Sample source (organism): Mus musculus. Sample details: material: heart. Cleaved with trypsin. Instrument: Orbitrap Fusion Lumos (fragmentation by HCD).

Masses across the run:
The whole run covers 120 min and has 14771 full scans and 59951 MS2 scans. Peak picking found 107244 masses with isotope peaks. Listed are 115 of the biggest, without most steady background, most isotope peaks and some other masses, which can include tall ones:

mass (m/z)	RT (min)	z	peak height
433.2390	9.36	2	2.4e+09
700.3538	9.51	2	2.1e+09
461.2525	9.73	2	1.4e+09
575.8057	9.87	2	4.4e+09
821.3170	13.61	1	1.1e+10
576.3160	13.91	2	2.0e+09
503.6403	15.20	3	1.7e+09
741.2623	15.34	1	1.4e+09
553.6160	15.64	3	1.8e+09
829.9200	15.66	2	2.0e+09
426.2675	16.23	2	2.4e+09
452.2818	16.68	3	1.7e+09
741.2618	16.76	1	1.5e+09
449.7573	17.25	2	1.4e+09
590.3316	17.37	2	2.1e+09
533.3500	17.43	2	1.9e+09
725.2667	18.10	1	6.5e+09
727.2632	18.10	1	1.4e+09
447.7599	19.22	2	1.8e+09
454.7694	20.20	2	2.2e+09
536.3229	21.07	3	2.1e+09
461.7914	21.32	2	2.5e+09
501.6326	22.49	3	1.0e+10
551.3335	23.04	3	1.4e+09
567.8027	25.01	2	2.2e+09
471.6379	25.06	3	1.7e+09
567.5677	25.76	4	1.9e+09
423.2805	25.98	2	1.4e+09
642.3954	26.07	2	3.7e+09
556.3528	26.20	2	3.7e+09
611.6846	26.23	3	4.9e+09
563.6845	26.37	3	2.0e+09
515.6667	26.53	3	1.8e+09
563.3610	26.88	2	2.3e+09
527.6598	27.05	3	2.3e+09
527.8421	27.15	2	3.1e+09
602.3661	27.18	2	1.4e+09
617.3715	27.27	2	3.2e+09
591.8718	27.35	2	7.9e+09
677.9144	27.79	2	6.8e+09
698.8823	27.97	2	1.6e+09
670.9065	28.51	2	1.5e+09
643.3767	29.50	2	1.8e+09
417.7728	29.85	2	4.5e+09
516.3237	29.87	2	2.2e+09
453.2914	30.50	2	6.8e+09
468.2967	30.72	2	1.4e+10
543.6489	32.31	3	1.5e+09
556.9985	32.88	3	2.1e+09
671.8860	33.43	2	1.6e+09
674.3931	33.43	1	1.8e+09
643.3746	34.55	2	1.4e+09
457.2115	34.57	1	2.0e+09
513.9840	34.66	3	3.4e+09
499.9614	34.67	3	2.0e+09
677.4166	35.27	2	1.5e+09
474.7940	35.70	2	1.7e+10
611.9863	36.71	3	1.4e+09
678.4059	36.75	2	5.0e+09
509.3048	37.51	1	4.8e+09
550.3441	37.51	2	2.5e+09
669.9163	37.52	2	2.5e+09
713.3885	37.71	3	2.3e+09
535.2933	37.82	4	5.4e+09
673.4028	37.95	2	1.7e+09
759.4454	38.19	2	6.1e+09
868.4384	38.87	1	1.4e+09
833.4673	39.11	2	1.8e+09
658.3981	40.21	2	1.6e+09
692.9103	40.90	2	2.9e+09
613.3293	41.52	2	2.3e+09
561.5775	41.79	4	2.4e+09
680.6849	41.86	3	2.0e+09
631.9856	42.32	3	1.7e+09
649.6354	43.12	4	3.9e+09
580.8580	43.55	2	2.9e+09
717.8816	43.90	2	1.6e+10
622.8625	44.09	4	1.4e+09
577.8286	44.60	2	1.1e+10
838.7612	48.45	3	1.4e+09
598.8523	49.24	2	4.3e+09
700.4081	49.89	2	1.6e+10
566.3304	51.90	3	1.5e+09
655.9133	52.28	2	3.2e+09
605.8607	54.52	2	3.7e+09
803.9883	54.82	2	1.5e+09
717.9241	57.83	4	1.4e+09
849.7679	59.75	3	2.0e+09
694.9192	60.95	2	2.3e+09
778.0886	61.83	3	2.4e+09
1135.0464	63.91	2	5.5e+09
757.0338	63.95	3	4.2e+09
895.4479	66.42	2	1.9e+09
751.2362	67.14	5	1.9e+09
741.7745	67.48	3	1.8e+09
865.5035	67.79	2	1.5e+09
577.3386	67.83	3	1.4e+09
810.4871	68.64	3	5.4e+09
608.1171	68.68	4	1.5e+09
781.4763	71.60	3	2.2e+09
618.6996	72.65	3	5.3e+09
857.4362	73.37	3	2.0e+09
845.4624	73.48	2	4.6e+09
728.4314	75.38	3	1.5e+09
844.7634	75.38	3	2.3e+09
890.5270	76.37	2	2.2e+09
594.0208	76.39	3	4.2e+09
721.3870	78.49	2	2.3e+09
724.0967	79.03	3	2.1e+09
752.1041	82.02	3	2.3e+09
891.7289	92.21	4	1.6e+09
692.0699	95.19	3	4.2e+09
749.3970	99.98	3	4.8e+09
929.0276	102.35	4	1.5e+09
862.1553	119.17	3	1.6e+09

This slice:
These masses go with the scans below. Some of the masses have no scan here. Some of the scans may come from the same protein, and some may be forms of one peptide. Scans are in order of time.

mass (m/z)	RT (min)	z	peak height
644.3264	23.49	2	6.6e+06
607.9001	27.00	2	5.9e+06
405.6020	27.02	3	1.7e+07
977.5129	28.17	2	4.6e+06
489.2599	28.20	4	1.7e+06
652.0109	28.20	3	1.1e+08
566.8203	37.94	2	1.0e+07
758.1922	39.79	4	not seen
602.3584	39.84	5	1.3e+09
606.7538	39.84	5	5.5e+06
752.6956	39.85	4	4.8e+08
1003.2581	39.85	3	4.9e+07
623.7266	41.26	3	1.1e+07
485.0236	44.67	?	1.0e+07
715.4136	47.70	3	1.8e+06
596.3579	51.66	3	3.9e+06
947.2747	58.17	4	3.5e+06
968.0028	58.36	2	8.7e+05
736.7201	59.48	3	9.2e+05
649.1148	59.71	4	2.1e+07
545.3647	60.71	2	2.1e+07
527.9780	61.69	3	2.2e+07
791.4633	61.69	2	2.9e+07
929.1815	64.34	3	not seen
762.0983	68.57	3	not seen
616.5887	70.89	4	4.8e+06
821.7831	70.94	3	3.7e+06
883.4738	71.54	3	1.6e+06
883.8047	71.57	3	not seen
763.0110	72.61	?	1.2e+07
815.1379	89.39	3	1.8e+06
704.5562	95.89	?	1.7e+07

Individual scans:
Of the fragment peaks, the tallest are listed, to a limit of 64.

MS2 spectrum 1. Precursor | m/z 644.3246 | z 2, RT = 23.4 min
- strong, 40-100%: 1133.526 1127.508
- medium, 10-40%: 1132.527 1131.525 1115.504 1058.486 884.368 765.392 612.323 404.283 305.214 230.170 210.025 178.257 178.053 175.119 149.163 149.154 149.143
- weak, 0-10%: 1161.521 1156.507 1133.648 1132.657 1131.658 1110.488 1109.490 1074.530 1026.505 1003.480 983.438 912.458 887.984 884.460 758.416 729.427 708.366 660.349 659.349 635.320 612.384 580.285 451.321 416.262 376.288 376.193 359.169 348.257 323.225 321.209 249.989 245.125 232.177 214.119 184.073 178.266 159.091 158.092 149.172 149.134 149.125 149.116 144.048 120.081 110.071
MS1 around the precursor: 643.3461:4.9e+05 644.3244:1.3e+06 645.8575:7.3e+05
Fragment annotation:
175.119 y1
376.193 y3
580.285 y5
884.368 y8
404.283 b1
708.366 b4
765.392 b5
912.458 b6
1026.505 b7
158.092 y1-NH3
245.125 y2-NH3
359.169 y3-NH3
376.288 a1
884.460 a6
635.320 precursor-H2O(2+)
120.081 immonium F
305.214 whole tag
Ranking:
1) [TMTpro]-VGSC[Carbamidomethyl]GFNSR (0.99)

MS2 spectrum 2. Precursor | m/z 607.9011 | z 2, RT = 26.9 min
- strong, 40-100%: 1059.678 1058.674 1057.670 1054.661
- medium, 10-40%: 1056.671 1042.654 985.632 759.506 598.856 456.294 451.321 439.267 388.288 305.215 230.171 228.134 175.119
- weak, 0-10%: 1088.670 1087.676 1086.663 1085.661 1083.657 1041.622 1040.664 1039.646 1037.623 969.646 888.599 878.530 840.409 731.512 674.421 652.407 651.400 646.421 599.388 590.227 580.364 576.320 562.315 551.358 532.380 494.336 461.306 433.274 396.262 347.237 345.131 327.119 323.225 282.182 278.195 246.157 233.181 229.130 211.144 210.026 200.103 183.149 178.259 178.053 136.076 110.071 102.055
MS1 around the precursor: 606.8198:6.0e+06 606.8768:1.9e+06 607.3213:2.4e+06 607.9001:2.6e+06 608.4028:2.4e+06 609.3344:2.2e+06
Fragment annotation:
175.119 y1
246.157 y2
456.294 y4
888.599 y5
494.336 y6(2+)
551.358 y7(2+)
228.134 b2
759.506 b4
969.646 b6
229.130 y2-NH3
439.267 y4-NH3
731.512 a4
599.388 precursor-NH3(2+)
282.182 internal PLA
646.421 internal NVK[TMTpro]
305.215 whole tag
Ranking:
1) LNVK[TMTpro]PLAR (0.99)

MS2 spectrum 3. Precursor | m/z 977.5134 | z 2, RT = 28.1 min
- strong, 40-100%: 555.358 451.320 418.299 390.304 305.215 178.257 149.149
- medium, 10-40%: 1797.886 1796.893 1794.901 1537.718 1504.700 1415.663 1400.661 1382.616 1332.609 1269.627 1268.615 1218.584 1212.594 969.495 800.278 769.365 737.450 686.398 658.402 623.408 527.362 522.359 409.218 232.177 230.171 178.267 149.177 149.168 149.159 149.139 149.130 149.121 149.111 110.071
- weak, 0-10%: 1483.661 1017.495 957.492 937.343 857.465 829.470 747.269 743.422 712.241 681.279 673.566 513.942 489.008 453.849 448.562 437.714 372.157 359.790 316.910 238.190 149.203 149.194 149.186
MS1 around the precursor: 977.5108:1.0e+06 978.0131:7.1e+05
Fragment annotation:
451.320 y1
522.359 y2
623.408 y3
737.450 y4
1268.615 y9
418.299 b1
555.358 b2
686.398 b3
743.422 b4
857.465 b5
1017.495 b6
390.304 a1
527.362 a2
658.402 a3
829.470 a5
110.071 immonium H
305.215 whole tag
Ranking:
1) [TMTpro]-IHMGNC[Carbamidomethyl]AENTAK[TMTpro] (0.99)

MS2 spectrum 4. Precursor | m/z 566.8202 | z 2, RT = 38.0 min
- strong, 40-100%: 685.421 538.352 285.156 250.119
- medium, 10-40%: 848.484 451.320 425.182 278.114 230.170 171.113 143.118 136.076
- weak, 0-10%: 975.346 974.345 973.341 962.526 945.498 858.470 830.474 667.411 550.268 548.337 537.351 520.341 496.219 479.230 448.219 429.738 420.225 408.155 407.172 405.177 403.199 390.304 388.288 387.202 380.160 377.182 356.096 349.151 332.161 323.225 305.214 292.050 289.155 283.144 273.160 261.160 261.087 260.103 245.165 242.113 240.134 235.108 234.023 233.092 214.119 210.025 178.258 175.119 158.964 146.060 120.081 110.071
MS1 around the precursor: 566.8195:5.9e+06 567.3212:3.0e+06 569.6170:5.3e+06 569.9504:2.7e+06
Fragment annotation:
451.320 y1
538.352 y2
685.421 y3
848.484 y4
962.526 y5
171.113 b2
285.156 b3
448.219 b4
520.341 y2-H2O
667.411 y3-H2O
830.474 y4-H2O
945.498 y5-NH3
143.118 a2
420.225 a4
214.119 internal VN
235.108 internal FS
250.119 internal NY-CO
278.114 internal NY
377.182 internal VNY
425.182 internal NYF
120.081 immonium F
136.076 immonium Y
305.214 whole tag
Ranking:
1) AVNYFSK[TMTpro] (0.98)

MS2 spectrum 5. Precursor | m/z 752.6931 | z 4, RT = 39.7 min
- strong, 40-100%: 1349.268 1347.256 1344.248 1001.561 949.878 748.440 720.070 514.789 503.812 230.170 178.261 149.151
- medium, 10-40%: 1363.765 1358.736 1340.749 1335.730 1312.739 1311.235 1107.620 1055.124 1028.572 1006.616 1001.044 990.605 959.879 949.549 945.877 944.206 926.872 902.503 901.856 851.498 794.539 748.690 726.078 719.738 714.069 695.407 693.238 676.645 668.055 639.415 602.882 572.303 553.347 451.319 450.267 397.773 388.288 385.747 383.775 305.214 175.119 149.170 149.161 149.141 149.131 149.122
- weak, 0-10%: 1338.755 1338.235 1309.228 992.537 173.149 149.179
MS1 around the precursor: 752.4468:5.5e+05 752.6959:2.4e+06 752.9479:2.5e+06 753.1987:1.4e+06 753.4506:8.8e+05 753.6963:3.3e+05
Fragment annotation:
175.119 y1
385.747 y3(2+)
450.267 y4(2+)
1028.572 y5
514.789 y5(2+)
572.303 y6(2+)
902.503 y9(2+)
668.055 y11(3+)
1107.620 y13(2+)
794.539 b2
397.773 b2(2+)
1006.616 b4
503.812 b4(2+)
553.347 b5(2+)
602.882 b6(2+)
990.605 b10(2+)
1055.124 b11(2+)
748.440 precursor-NH3(4+)
305.214 whole tag
748.690 precursor-NH3(4+) 13C
Ranking:
1) [TMTpro]-GK[TMTpro]PDVVVK[TMTpro]EDEEYK[TMTpro]R (0.99)

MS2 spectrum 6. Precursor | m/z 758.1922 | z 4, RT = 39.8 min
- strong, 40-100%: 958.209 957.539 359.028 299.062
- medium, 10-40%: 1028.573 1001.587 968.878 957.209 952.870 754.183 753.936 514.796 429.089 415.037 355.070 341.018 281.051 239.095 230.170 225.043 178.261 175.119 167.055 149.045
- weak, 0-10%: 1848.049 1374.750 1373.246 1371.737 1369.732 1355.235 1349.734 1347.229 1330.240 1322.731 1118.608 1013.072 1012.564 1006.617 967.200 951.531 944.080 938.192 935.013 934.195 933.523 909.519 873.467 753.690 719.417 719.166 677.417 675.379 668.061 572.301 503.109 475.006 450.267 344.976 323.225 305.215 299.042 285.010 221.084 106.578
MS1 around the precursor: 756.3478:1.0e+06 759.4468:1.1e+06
Fragment annotation:
175.119 y1
450.267 y4(2+)
1028.573 y5
514.796 y5(2+)
572.301 y6(2+)
1012.564 y11(2+)
675.379 y11(3+)
1118.608 y13(2+)
1006.617 b4
944.080 b9(2+)
1001.587 b10(2+)
668.061 b10(3+)
753.690 precursor-H2O(4+)
753.936 precursor-NH3(4+)
305.215 whole tag
754.183 precursor-NH3(4+) 13C
Ranking:
1) [TMTpro]-GK[TMTpro]PDVVVK[TMTpro]EDEEYK[TMTpro]R with a sodium ion in place of a proton (+21.982 Da) (unlocalised) (0.40)

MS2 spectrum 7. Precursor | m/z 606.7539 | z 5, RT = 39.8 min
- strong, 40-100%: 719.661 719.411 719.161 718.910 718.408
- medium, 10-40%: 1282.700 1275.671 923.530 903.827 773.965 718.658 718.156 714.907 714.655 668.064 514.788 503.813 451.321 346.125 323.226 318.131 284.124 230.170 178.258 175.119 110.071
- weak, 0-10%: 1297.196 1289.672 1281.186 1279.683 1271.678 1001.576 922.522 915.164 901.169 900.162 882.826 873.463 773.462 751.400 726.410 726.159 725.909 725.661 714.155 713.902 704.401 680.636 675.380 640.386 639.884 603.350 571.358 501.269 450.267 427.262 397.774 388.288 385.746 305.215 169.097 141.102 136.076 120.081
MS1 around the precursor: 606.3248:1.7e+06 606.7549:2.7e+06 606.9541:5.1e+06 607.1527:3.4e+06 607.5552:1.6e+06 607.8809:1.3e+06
Fragment annotation:
175.119 y1
385.746 y3(2+)
450.267 y4(2+)
514.788 y5(2+)
675.380 y11(3+)
397.774 b2(2+)
503.813 b4(2+)
668.064 b10(3+)
603.350 precursor-NH3(5+)
136.076 immonium Y
305.215 whole tag
Ranking:
1) [TMTpro]-GK[TMTpro]PDVVVK[TMTpro]EDEEYK[TMTpro]R plus a sodium ion in place of a proton (+21.982 Da), site not determined (0.40)

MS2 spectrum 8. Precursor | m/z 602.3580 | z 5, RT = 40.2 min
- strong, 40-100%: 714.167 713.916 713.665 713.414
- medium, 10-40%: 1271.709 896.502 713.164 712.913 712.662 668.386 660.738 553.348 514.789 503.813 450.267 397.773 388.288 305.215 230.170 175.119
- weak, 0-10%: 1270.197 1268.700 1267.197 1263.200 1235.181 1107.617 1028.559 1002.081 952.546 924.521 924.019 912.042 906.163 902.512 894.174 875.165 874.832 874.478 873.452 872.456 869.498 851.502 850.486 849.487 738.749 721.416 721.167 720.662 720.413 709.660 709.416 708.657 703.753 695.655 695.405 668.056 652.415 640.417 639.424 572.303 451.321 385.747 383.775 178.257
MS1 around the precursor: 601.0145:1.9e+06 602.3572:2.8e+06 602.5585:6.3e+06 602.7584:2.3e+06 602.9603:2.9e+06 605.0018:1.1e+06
The same neutral mass as scan 5, in a different charge state and at about the same time. Recurring here: that scan's y1, y3(2+), y4(2+), y5(2+), y6(2+), y9(2+), y11(3+) and y13(2+).
Fragment annotation:
175.119 y1
385.747 y3(2+)
450.267 y4(2+)
514.789 y5(2+)
572.303 y6(2+)
902.512 y9(2+)
668.056 y11(3+)
1107.617 y13(2+)
738.749 y13(3+)
397.773 b2(2+)
503.813 b4(2+)
553.348 b5(2+)
652.415 b7(2+)
660.738 b10(3+)
703.753 b11(3+)
305.215 whole tag
668.386 y11(3+) 13C
Ranking:
1) [TMTpro]-GK[TMTpro]PDVVVK[TMTpro]EDEEYK[TMTpro]R (0.99)

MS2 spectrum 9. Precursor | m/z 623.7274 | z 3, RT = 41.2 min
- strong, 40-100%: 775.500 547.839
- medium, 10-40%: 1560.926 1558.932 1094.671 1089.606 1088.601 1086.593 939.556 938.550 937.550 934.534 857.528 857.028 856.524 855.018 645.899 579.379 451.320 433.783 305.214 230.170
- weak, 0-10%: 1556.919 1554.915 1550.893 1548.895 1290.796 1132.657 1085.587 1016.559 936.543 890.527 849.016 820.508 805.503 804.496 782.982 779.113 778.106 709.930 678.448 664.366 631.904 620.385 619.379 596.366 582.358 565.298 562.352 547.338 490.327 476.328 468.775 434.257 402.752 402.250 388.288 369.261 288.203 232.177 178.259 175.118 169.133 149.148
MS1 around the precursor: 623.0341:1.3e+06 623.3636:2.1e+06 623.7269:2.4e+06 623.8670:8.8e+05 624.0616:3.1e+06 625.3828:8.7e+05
Fragment annotation:
451.320 y1
775.500 y4
890.527 y5
434.257 b1
433.783 b2(2+)
490.327 b3(2+)
1094.671 b4
547.839 b4(2+)
709.930 b7(2+)
305.214 whole tag
Ranking:
1) [TMTpro]-EK[TMTpro]LDNLPK[TMTpro] (0.90)

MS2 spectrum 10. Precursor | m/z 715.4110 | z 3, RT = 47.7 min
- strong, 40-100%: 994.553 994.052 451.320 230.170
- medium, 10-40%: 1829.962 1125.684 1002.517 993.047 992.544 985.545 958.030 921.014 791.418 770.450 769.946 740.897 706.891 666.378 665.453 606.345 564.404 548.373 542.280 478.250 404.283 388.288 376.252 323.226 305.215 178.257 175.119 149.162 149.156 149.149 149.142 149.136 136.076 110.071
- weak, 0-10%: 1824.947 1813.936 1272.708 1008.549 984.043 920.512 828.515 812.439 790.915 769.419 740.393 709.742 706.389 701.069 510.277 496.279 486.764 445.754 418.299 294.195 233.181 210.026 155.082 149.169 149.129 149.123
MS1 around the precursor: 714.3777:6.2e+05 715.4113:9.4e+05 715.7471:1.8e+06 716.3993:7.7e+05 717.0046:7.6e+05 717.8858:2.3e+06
Fragment annotation:
451.320 y1
564.404 y2
665.453 y3
828.515 y4
1125.684 y7
769.946 y10(2+)
376.252 b1
606.345 b3
445.754 b5(2+)
510.277 b6(2+)
740.393 b10(2+)
790.915 b11(2+)
1002.517 b6-NH3
709.742 precursor-NH3(3+)
136.076 immonium Y
305.215 whole tag
740.897 b10(2+) 13C
770.450 y10(2+) 13C
791.418 b11(2+) 13C
Ranking:
1) [TMTpro]-ATEQREPSLYTIK[TMTpro] (0.99)

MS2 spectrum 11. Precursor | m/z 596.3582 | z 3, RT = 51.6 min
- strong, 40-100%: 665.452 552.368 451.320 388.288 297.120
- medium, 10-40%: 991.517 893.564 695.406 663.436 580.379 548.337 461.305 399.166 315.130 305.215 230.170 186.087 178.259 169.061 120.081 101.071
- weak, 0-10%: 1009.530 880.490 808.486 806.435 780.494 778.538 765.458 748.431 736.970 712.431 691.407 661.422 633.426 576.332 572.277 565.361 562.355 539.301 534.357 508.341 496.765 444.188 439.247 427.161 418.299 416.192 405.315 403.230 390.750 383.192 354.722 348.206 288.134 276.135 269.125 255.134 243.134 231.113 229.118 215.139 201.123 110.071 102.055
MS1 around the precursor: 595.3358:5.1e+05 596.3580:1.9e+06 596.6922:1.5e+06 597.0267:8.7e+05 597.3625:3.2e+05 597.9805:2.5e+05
Fragment annotation:
451.320 y1
552.368 y2
665.452 y3
778.538 y4
893.564 y5
663.436 y6(2+)
736.970 y7(2+)
315.130 b3
1009.530 b6
534.357 y2-H2O
169.061 b2-H2O
297.120 b3-H2O
444.188 b4-H2O
991.517 b6-H2O
102.055 a1
186.087 internal GQ
201.123 internal DI-CO
215.139 internal IT
229.118 internal DI
276.135 internal QF
548.337 internal K[TMTpro]D
580.379 internal FK[TMTpro]
661.422 internal K[TMTpro]DI
695.406 internal FK[TMTpro]D
765.458 internal GQFK[TMTpro]
808.486 internal FK[TMTpro]DI
101.071 immonium Q
120.081 immonium F
305.215 whole tag
Ranking:
1) EGQFK[TMTpro]DIITK[TMTpro] (0.99)

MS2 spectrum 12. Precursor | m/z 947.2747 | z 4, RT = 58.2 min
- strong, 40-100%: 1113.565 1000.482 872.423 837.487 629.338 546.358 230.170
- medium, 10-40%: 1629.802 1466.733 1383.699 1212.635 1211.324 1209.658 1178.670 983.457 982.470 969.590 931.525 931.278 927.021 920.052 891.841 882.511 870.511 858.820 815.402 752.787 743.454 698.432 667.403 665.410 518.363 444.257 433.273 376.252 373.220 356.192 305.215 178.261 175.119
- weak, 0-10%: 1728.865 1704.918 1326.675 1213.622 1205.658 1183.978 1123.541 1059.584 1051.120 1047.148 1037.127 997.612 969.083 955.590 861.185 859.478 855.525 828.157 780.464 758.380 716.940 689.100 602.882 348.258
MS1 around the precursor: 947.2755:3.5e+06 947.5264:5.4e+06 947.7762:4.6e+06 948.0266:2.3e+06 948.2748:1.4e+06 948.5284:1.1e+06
Fragment annotation:
175.119 y1
373.220 y3
444.257 y4
629.338 y6
758.380 y7
815.402 y8
872.423 y9
1000.482 y10
1113.565 y11
1212.635 y12
1326.675 y13
1383.699 y14
376.252 b1
433.273 b2
546.358 b3
602.882 b6(2+)
667.403 b7(2+)
716.940 b8(2+)
997.612 b10(2+)
665.410 b10(3+)
1047.148 b11(2+)
698.432 b11(3+)
752.787 b12(3+)
858.820 b15(3+)
891.841 b16(3+)
356.192 y3-NH3
982.470 y10-H2O
983.457 y10-NH3
1466.733 y15-CH4SO
1629.802 y16-CH4SO
1728.865 y17-CH4SO
348.258 a1
518.363 a3
931.278 precursor-CH4SO(4+)
305.215 whole tag
931.525 precursor-CH4SO(4+) 13C
Ranking:
1) [TMTpro]-AGIPK[TMTpro]EEVK[TMTpro]EVYM[Oxidation]GNVIQGGEGQAPTR (0.99)

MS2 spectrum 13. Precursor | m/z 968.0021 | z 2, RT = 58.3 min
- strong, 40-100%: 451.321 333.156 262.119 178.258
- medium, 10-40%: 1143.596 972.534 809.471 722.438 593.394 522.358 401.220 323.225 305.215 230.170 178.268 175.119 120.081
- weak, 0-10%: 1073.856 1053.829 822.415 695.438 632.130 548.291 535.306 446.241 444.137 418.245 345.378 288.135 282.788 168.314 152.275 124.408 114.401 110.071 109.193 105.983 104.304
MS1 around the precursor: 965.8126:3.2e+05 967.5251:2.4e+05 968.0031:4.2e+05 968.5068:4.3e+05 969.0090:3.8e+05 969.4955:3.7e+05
Fragment annotation:
451.321 y1
522.358 y2
593.394 y3
722.438 y4
809.471 y5
972.534 y6
1143.596 y8
262.119 b2
333.156 b3
446.241 b4
418.245 a4
120.081 immonium F
305.215 whole tag
Ranking:
1) FNALFAQGNYSEAAK[TMTpro] (0.99)

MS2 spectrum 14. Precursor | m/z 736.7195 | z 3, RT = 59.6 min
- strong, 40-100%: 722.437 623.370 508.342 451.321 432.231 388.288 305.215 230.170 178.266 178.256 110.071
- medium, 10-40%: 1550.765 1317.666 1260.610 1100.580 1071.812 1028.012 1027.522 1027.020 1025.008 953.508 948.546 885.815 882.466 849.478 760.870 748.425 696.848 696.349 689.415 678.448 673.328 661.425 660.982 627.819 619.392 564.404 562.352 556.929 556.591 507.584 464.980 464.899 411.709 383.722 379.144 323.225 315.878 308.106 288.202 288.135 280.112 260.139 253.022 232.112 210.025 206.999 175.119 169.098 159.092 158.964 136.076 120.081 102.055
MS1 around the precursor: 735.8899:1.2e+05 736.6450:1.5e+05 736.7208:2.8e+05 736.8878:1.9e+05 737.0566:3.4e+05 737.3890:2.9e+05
Fragment annotation:
451.321 y1
508.342 y2
623.370 y3
722.437 y4
882.466 y5
953.508 y6
1100.580 y7
1260.610 y8
288.135 b2
849.478 b4
948.546 b5
260.139 a2
379.144 internal C[Carbamidomethyl]FA
661.425 internal K[TMTpro]EV
102.055 immonium E
120.081 immonium F
159.092 immonium W
305.215 whole tag
Ranking:
1) TWK[TMTpro]EVC[Carbamidomethyl]FAC[Carbamidomethyl]VDGK[TMTpro] (0.99)

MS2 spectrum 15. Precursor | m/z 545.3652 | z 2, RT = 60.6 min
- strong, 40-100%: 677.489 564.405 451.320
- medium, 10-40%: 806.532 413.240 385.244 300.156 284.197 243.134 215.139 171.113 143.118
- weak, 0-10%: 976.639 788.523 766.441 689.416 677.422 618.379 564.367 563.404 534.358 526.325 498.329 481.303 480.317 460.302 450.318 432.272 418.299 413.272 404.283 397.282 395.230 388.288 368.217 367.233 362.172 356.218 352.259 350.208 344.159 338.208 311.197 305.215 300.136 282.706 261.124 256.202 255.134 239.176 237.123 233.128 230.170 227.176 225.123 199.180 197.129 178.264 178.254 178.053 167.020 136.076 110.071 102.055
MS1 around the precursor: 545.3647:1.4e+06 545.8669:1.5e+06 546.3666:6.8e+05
Fragment annotation:
451.320 y1
564.405 y2
677.489 y3
243.134 b2
356.218 b3
413.240 b4
526.325 b5
225.123 b2-H2O
338.208 b3-H2O
395.230 b4-H2O
215.139 a2
385.244 a4
498.329 a5
143.118 internal LG-CO
171.113 internal LG
199.180 internal IL-CO
227.176 internal IL
284.197 internal LGI
397.282 internal LGIL
305.215 whole tag
Ranking:
1) [Acetyl]-TVLGILK[TMTpro] (0.99)

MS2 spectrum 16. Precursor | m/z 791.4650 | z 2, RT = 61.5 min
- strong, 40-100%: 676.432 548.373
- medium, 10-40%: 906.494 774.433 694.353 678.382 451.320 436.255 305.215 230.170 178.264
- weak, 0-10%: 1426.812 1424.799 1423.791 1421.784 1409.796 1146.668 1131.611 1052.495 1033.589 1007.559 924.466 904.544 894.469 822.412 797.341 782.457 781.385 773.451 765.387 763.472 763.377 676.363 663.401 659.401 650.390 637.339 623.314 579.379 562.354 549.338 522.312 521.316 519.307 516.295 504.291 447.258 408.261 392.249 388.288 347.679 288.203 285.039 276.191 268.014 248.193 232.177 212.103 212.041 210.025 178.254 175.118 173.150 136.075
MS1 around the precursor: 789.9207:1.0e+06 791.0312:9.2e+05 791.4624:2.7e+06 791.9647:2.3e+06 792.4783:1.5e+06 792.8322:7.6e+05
Fragment annotation:
451.320 y1
579.379 y2
676.432 y3
904.544 y5
1033.589 y6
1146.668 y7
436.255 b1
549.338 b2
678.382 b3
906.494 b5
1131.611 b7
562.354 y2-NH3
659.401 y3-NH3
774.433 y4-NH3
773.451 b4-H2O
408.261 a1
650.390 a3
782.457 precursor-H2O(2+)
305.215 whole tag
Ranking:
1) [TMTpro]-MLEIDPQK[TMTpro] (0.99)

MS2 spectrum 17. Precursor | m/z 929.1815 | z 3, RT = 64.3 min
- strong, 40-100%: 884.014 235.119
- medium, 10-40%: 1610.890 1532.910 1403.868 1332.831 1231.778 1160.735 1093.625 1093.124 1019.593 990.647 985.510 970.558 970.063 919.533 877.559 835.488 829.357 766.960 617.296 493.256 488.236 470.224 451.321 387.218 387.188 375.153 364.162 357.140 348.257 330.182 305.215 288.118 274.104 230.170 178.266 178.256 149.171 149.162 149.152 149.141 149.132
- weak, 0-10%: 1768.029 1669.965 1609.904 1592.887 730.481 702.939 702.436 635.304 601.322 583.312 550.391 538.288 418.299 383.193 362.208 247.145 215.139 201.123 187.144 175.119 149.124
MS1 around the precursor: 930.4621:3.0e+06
Fragment annotation:
451.321 y1
877.559 y5
990.647 y6
1160.735 y8
1231.778 y9
1332.831 y10
1403.868 y11
702.436 y11(2+)
1532.910 y12
766.960 y12(2+)
1669.965 y13
835.488 y13(2+)
884.014 y14(2+)
919.533 y15(2+)
970.063 y16(2+)
1019.593 y17(2+)
1093.124 y18(2+)
201.123 b2
387.188 b4
488.236 b5
601.322 b6
470.224 b5-H2O
583.312 b6-H2O
187.144 internal TI-CO
215.139 internal TI
235.119 internal PH
247.145 internal FV
274.104 internal SGE
288.118 internal GET
362.208 internal TIF
364.162 internal PHE
375.153 internal SGET
305.215 whole tag
702.939 y11(2+) 13C
970.558 y16(2+) 13C
1093.625 y18(2+) 13C
Ranking:
1) ISGETIFVTAPHEATAGIIGVNRK[TMTpro] (0.90)

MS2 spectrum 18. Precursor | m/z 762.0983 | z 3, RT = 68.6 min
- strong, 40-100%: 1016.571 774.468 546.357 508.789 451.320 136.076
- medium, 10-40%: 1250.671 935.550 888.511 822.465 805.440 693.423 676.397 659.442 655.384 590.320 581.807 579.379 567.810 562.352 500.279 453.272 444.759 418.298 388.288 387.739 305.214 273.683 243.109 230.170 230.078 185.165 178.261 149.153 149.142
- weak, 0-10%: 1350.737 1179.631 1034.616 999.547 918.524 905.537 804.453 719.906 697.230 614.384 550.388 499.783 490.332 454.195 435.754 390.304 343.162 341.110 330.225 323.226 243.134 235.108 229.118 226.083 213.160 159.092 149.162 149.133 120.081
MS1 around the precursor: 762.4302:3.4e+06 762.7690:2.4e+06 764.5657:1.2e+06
Fragment annotation:
451.320 y1
579.379 y2
693.423 y3
822.465 y4
935.550 y5
1034.616 y6
418.298 b1
546.357 b2
659.442 b3
774.468 b4
888.511 b5
1016.571 b6
1179.631 b7
1250.671 b8
562.352 y2-NH3
676.397 y3-NH3
804.453 y4-H2O
805.440 y4-NH3
918.524 y5-NH3
999.547 b6-NH3
390.304 a1
185.165 internal VL-CO
213.160 internal VL
229.118 internal LD
230.078 internal DN
235.108 internal YA
243.109 internal NQ
243.134 internal LE
343.162 internal LDN
136.076 immonium Y
305.214 whole tag
Ranking:
1) [TMTpro]-LQLDNQYAVLENQK[TMTpro] (0.99)

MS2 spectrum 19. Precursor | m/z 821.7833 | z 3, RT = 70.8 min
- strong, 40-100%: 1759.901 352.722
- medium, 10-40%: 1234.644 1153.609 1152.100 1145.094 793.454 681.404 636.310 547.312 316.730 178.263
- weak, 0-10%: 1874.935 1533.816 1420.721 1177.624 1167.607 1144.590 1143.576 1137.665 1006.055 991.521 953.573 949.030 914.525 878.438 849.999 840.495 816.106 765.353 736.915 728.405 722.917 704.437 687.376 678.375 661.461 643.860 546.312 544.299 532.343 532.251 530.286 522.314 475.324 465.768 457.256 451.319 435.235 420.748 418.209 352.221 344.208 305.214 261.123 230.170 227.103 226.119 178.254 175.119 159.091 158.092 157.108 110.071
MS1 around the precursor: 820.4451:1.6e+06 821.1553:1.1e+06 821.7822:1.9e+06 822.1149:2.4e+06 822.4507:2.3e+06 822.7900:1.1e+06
Fragment annotation:
175.119 y1
435.235 y3
636.310 y5
765.353 y6
878.438 y7
991.521 y8
1177.624 y10
1234.644 y11
1420.721 y12
1533.816 y13
1759.901 y15
1874.935 y16
704.437 b3
352.722 b3(2+)
465.768 b5(2+)
522.314 b6(2+)
643.860 b8(2+)
687.376 b9(2+)
736.915 b10(2+)
793.454 b11(2+)
849.999 b12(2+)
914.525 b13(2+)
157.108 y1-H2O
158.092 y1-NH3
418.209 y3-NH3
532.251 y4-NH3
344.208 b3-NH3(2+)
457.256 b5-NH3(2+)
678.375 b9-H2O(2+)
728.405 b10-NH3(2+)
949.030 b14-H2O(2+)
1006.055 b15-H2O(2+)
816.106 precursor-NH3(3+)
227.103 internal PE
261.123 internal PY
159.091 immonium W
305.214 whole tag
Ranking:
1) RK[TMTpro]DPELWGSVLLESNPYR (0.99)

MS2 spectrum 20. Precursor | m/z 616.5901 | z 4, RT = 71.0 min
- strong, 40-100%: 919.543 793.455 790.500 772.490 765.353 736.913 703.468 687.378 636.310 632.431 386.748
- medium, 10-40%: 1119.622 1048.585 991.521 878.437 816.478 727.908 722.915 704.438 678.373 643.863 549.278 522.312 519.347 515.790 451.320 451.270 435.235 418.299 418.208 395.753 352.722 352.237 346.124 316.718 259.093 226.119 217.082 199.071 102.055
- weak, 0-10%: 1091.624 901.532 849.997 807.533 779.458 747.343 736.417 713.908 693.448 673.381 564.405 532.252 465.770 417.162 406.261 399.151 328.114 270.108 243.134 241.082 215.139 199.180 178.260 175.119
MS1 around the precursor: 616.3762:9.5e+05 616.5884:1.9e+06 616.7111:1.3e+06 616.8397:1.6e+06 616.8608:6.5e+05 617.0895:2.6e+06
Same neutral mass as scan 19, in a different charge state and at about the same time. The peaks in common include that scan's b11(2+), b12(2+), y1, y3, y5, y6, y7 and y8.
Fragment annotation:
175.119 y1
435.235 y3
549.278 y4
636.310 y5
765.353 y6
878.437 y7
991.521 y8
704.438 b3
352.722 b3(2+)
465.770 b5(2+)
522.312 b6(2+)
643.863 b8(2+)
687.378 b9(2+)
736.913 b10(2+)
793.455 b11(2+)
849.997 b12(2+)
418.208 y3-NH3
532.252 y4-NH3
747.343 y6-H2O
678.373 b9-H2O(2+)
727.908 b10-H2O(2+)
199.071 internal ES-H2O
215.139 internal EL-CO
217.082 internal ES
243.134 internal EL
102.055 immonium E
Ranking:
1) RK[TMTpro]DPELWGSVLLESNPYR (0.99)

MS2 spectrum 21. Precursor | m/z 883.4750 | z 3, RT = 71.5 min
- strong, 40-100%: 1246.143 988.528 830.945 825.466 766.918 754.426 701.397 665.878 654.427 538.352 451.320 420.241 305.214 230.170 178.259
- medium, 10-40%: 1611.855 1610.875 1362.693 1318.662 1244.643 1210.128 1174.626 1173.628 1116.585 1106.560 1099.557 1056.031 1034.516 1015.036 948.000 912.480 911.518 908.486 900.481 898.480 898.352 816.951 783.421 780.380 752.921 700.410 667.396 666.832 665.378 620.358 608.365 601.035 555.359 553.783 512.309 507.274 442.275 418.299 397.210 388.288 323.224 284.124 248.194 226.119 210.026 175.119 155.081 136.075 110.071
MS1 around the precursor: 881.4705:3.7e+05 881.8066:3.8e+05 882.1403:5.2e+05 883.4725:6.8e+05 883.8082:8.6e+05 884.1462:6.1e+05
Fragment annotation:
451.320 y1
538.352 y2
667.396 y3
754.426 y4
825.466 y5
988.528 y6
1116.585 y7
1318.662 y9
1015.036 y12(2+)
420.241 b1
507.274 b2
620.358 b3
783.421 b4
608.365 b5(2+)
665.878 b6(2+)
701.397 b7(2+)
766.918 b8(2+)
830.945 b9(2+)
912.480 b10(2+)
948.000 b11(2+)
1056.031 b13(2+)
1099.557 b14(2+)
136.075 immonium Y
305.214 whole tag
Ranking:
1) [TMTpro]-DSLYK[TMTpro]DAMQYASESK[TMTpro] (0.99)

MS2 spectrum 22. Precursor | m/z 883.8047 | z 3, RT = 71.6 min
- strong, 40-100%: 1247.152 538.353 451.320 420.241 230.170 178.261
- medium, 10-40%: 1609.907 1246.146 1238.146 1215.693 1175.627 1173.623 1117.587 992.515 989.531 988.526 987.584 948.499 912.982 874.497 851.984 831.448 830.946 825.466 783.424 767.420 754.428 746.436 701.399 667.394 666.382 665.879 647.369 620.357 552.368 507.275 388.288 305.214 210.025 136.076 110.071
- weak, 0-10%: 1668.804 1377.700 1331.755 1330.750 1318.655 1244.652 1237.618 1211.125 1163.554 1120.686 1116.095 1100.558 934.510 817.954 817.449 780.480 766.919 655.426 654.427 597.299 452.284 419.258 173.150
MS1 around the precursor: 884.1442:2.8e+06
Compared with scan 21, this peptide measures about 0.99 Da heavier. The peaks in common include that scan's b7(2+), b8(2+), y1, y2, y3, y4, y5 and y6. Shifted by that mass, divided by the ion's charge: scan 21's b9(2+) to 831.448, b10(2+) to 912.982, b11(2+) to 948.499, y7 to 1117.587.
Fragment annotation:
451.320 y1
538.353 y2
667.394 y3
754.428 y4
825.466 y5
988.526 y6
1117.587 y7
420.241 b1
507.275 b2
620.357 b3
783.424 b4
1330.750 b6
665.879 b6(2+)
701.399 b7(2+)
766.919 b8(2+)
831.448 b9(2+)
912.982 b10(2+)
948.499 b11(2+)
1100.558 y7-NH3
136.076 immonium Y
305.214 whole tag
666.382 b6(2+) 13C
989.531 y6 13C
1331.755 b6 13C
Ranking:
1) [TMTpro]-DSLYK[TMTpro]DAMQ[Deamidated]YASESK[TMTpro] (0.65)
2) [TMTpro]-DSLYK[TMTpro]DAMQYASESK[TMTpro] selected as M+1 (0.30)
Deamidation and a 13C precursor both add about 1 Da.

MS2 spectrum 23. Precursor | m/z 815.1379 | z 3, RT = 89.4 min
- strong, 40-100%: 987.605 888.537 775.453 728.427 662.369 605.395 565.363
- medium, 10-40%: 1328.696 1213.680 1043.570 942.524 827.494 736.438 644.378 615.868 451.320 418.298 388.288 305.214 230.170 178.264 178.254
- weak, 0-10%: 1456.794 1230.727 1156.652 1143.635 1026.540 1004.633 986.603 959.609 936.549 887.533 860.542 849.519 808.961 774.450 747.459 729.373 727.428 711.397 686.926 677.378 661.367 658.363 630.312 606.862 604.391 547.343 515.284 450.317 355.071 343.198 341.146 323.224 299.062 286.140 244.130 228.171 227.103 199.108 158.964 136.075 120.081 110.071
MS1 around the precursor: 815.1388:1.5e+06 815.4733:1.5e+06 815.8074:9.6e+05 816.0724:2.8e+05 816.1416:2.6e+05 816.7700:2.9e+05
Fragment annotation:
451.320 y1
565.363 y2
728.427 y3
827.494 y4
942.524 y5
1043.570 y6
1156.652 y7
1213.680 y8
1328.696 y9
1230.727 b8
615.868 b8(2+)
644.378 b9(2+)
808.961 b12(2+)
711.397 y3-NH3
1026.540 y6-NH3
606.862 b8-H2O(2+)
286.140 internal DGL
136.075 immonium Y
305.214 whole tag
Ranking:
1) LEDLIVK[TMTpro]DGLTDVYNK[TMTpro] (0.99)

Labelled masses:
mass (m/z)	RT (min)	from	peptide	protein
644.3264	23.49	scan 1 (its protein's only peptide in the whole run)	[TMTpro]-VGSC[Carbamidomethyl]GFNSR	Slc27a1 (rests on one peptide)
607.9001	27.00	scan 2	LNVK[TMTpro]PLAR	Acat1
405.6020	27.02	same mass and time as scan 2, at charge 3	LNVK[TMTpro]PLAR	Acat1
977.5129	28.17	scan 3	[TMTpro]-IHMGNC[Carbamidomethyl]AENTAK[TMTpro]	Acat1
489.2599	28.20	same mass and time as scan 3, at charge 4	[TMTpro]-IHMGNC[Carbamidomethyl]AENTAK[TMTpro]	Acat1
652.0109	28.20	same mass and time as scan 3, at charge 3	[TMTpro]-IHMGNC[Carbamidomethyl]AENTAK[TMTpro]	Acat1
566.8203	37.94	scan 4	AVNYFSK[TMTpro]	Cltc
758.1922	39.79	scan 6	[TMTpro]-GK[TMTpro]PDVVVK[TMTpro]EDEEYK[TMTpro]R and a sodium ion in place of a proton (+21.982 Da), position not fixed by the fragments (only a guess)	Acat1, if the peptide is right
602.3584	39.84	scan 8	[TMTpro]-GK[TMTpro]PDVVVK[TMTpro]EDEEYK[TMTpro]R	Acat1
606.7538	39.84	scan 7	[TMTpro]-GK[TMTpro]PDVVVK[TMTpro]EDEEYK[TMTpro]R + a sodium ion in place of a proton (+21.982 Da) (site open) (only a guess)	Acat1, if the peptide is right
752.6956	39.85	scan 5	[TMTpro]-GK[TMTpro]PDVVVK[TMTpro]EDEEYK[TMTpro]R	Acat1
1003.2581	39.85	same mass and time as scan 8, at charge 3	[TMTpro]-GK[TMTpro]PDVVVK[TMTpro]EDEEYK[TMTpro]R	Acat1
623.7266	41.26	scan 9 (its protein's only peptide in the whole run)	[TMTpro]-EK[TMTpro]LDNLPK[TMTpro]	Ankef1 (rests on one peptide)
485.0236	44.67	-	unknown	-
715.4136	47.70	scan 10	[TMTpro]-ATEQREPSLYTIK[TMTpro]	Copz2
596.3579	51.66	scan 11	EGQFK[TMTpro]DIITK[TMTpro]	Cltc
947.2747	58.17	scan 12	[TMTpro]-AGIPK[TMTpro]EEVK[TMTpro]EVYM[Oxidation]GNVIQGGEGQAPTR	Acat1
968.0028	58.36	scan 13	FNALFAQGNYSEAAK[TMTpro]	Cltc
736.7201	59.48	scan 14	TWK[TMTpro]EVC[Carbamidomethyl]FAC[Carbamidomethyl]VDGK[TMTpro]	Cltc
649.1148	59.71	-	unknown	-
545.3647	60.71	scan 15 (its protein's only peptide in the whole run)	[Acetyl]-TVLGILK[TMTpro]	Wdr83os (rests on one peptide)
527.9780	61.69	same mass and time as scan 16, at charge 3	[TMTpro]-MLEIDPQK[TMTpro]	Acat1
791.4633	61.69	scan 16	[TMTpro]-MLEIDPQK[TMTpro]	Acat1
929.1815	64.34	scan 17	ISGETIFVTAPHEATAGIIGVNRK[TMTpro]	Cltc
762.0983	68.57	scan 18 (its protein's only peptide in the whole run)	[TMTpro]-LQLDNQYAVLENQK[TMTpro]	Cdv3 (rests on one peptide)
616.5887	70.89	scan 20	RK[TMTpro]DPELWGSVLLESNPYR	Cltc
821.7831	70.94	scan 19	RK[TMTpro]DPELWGSVLLESNPYR	Cltc
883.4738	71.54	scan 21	[TMTpro]-DSLYK[TMTpro]DAMQYASESK[TMTpro]	Cltc
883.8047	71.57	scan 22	[TMTpro]-DSLYK[TMTpro]DAMQ[Deamidated]YASESK[TMTpro] (uncertain)	Cltc
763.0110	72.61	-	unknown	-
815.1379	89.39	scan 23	LEDLIVK[TMTpro]DGLTDVYNK[TMTpro]	Acat1
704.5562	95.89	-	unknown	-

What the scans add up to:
- Scans 2, 3, 5, 8, 12, 16 and 23: 6 peptides of Acetyl-CoA acetyltransferase, mitochondrial (Acat1, Q8QZT1). These scans cover residues 76-102, 172-199, 241-255, 301-308 and 363-370 of its 424 residues. Scans 6 and 7 may belong here too.
- Scans 4, 11, 13, 14, 17, 19, 20, 21 and 22: 7 peptides of Clathrin heavy chain 1 (Cltc, Q68FD5). These scans cover residues 298-321, 368-382, 950-967, 1252-1264, 1388-1397, 1435-1441 and 1531-1545 of its 1675 residues.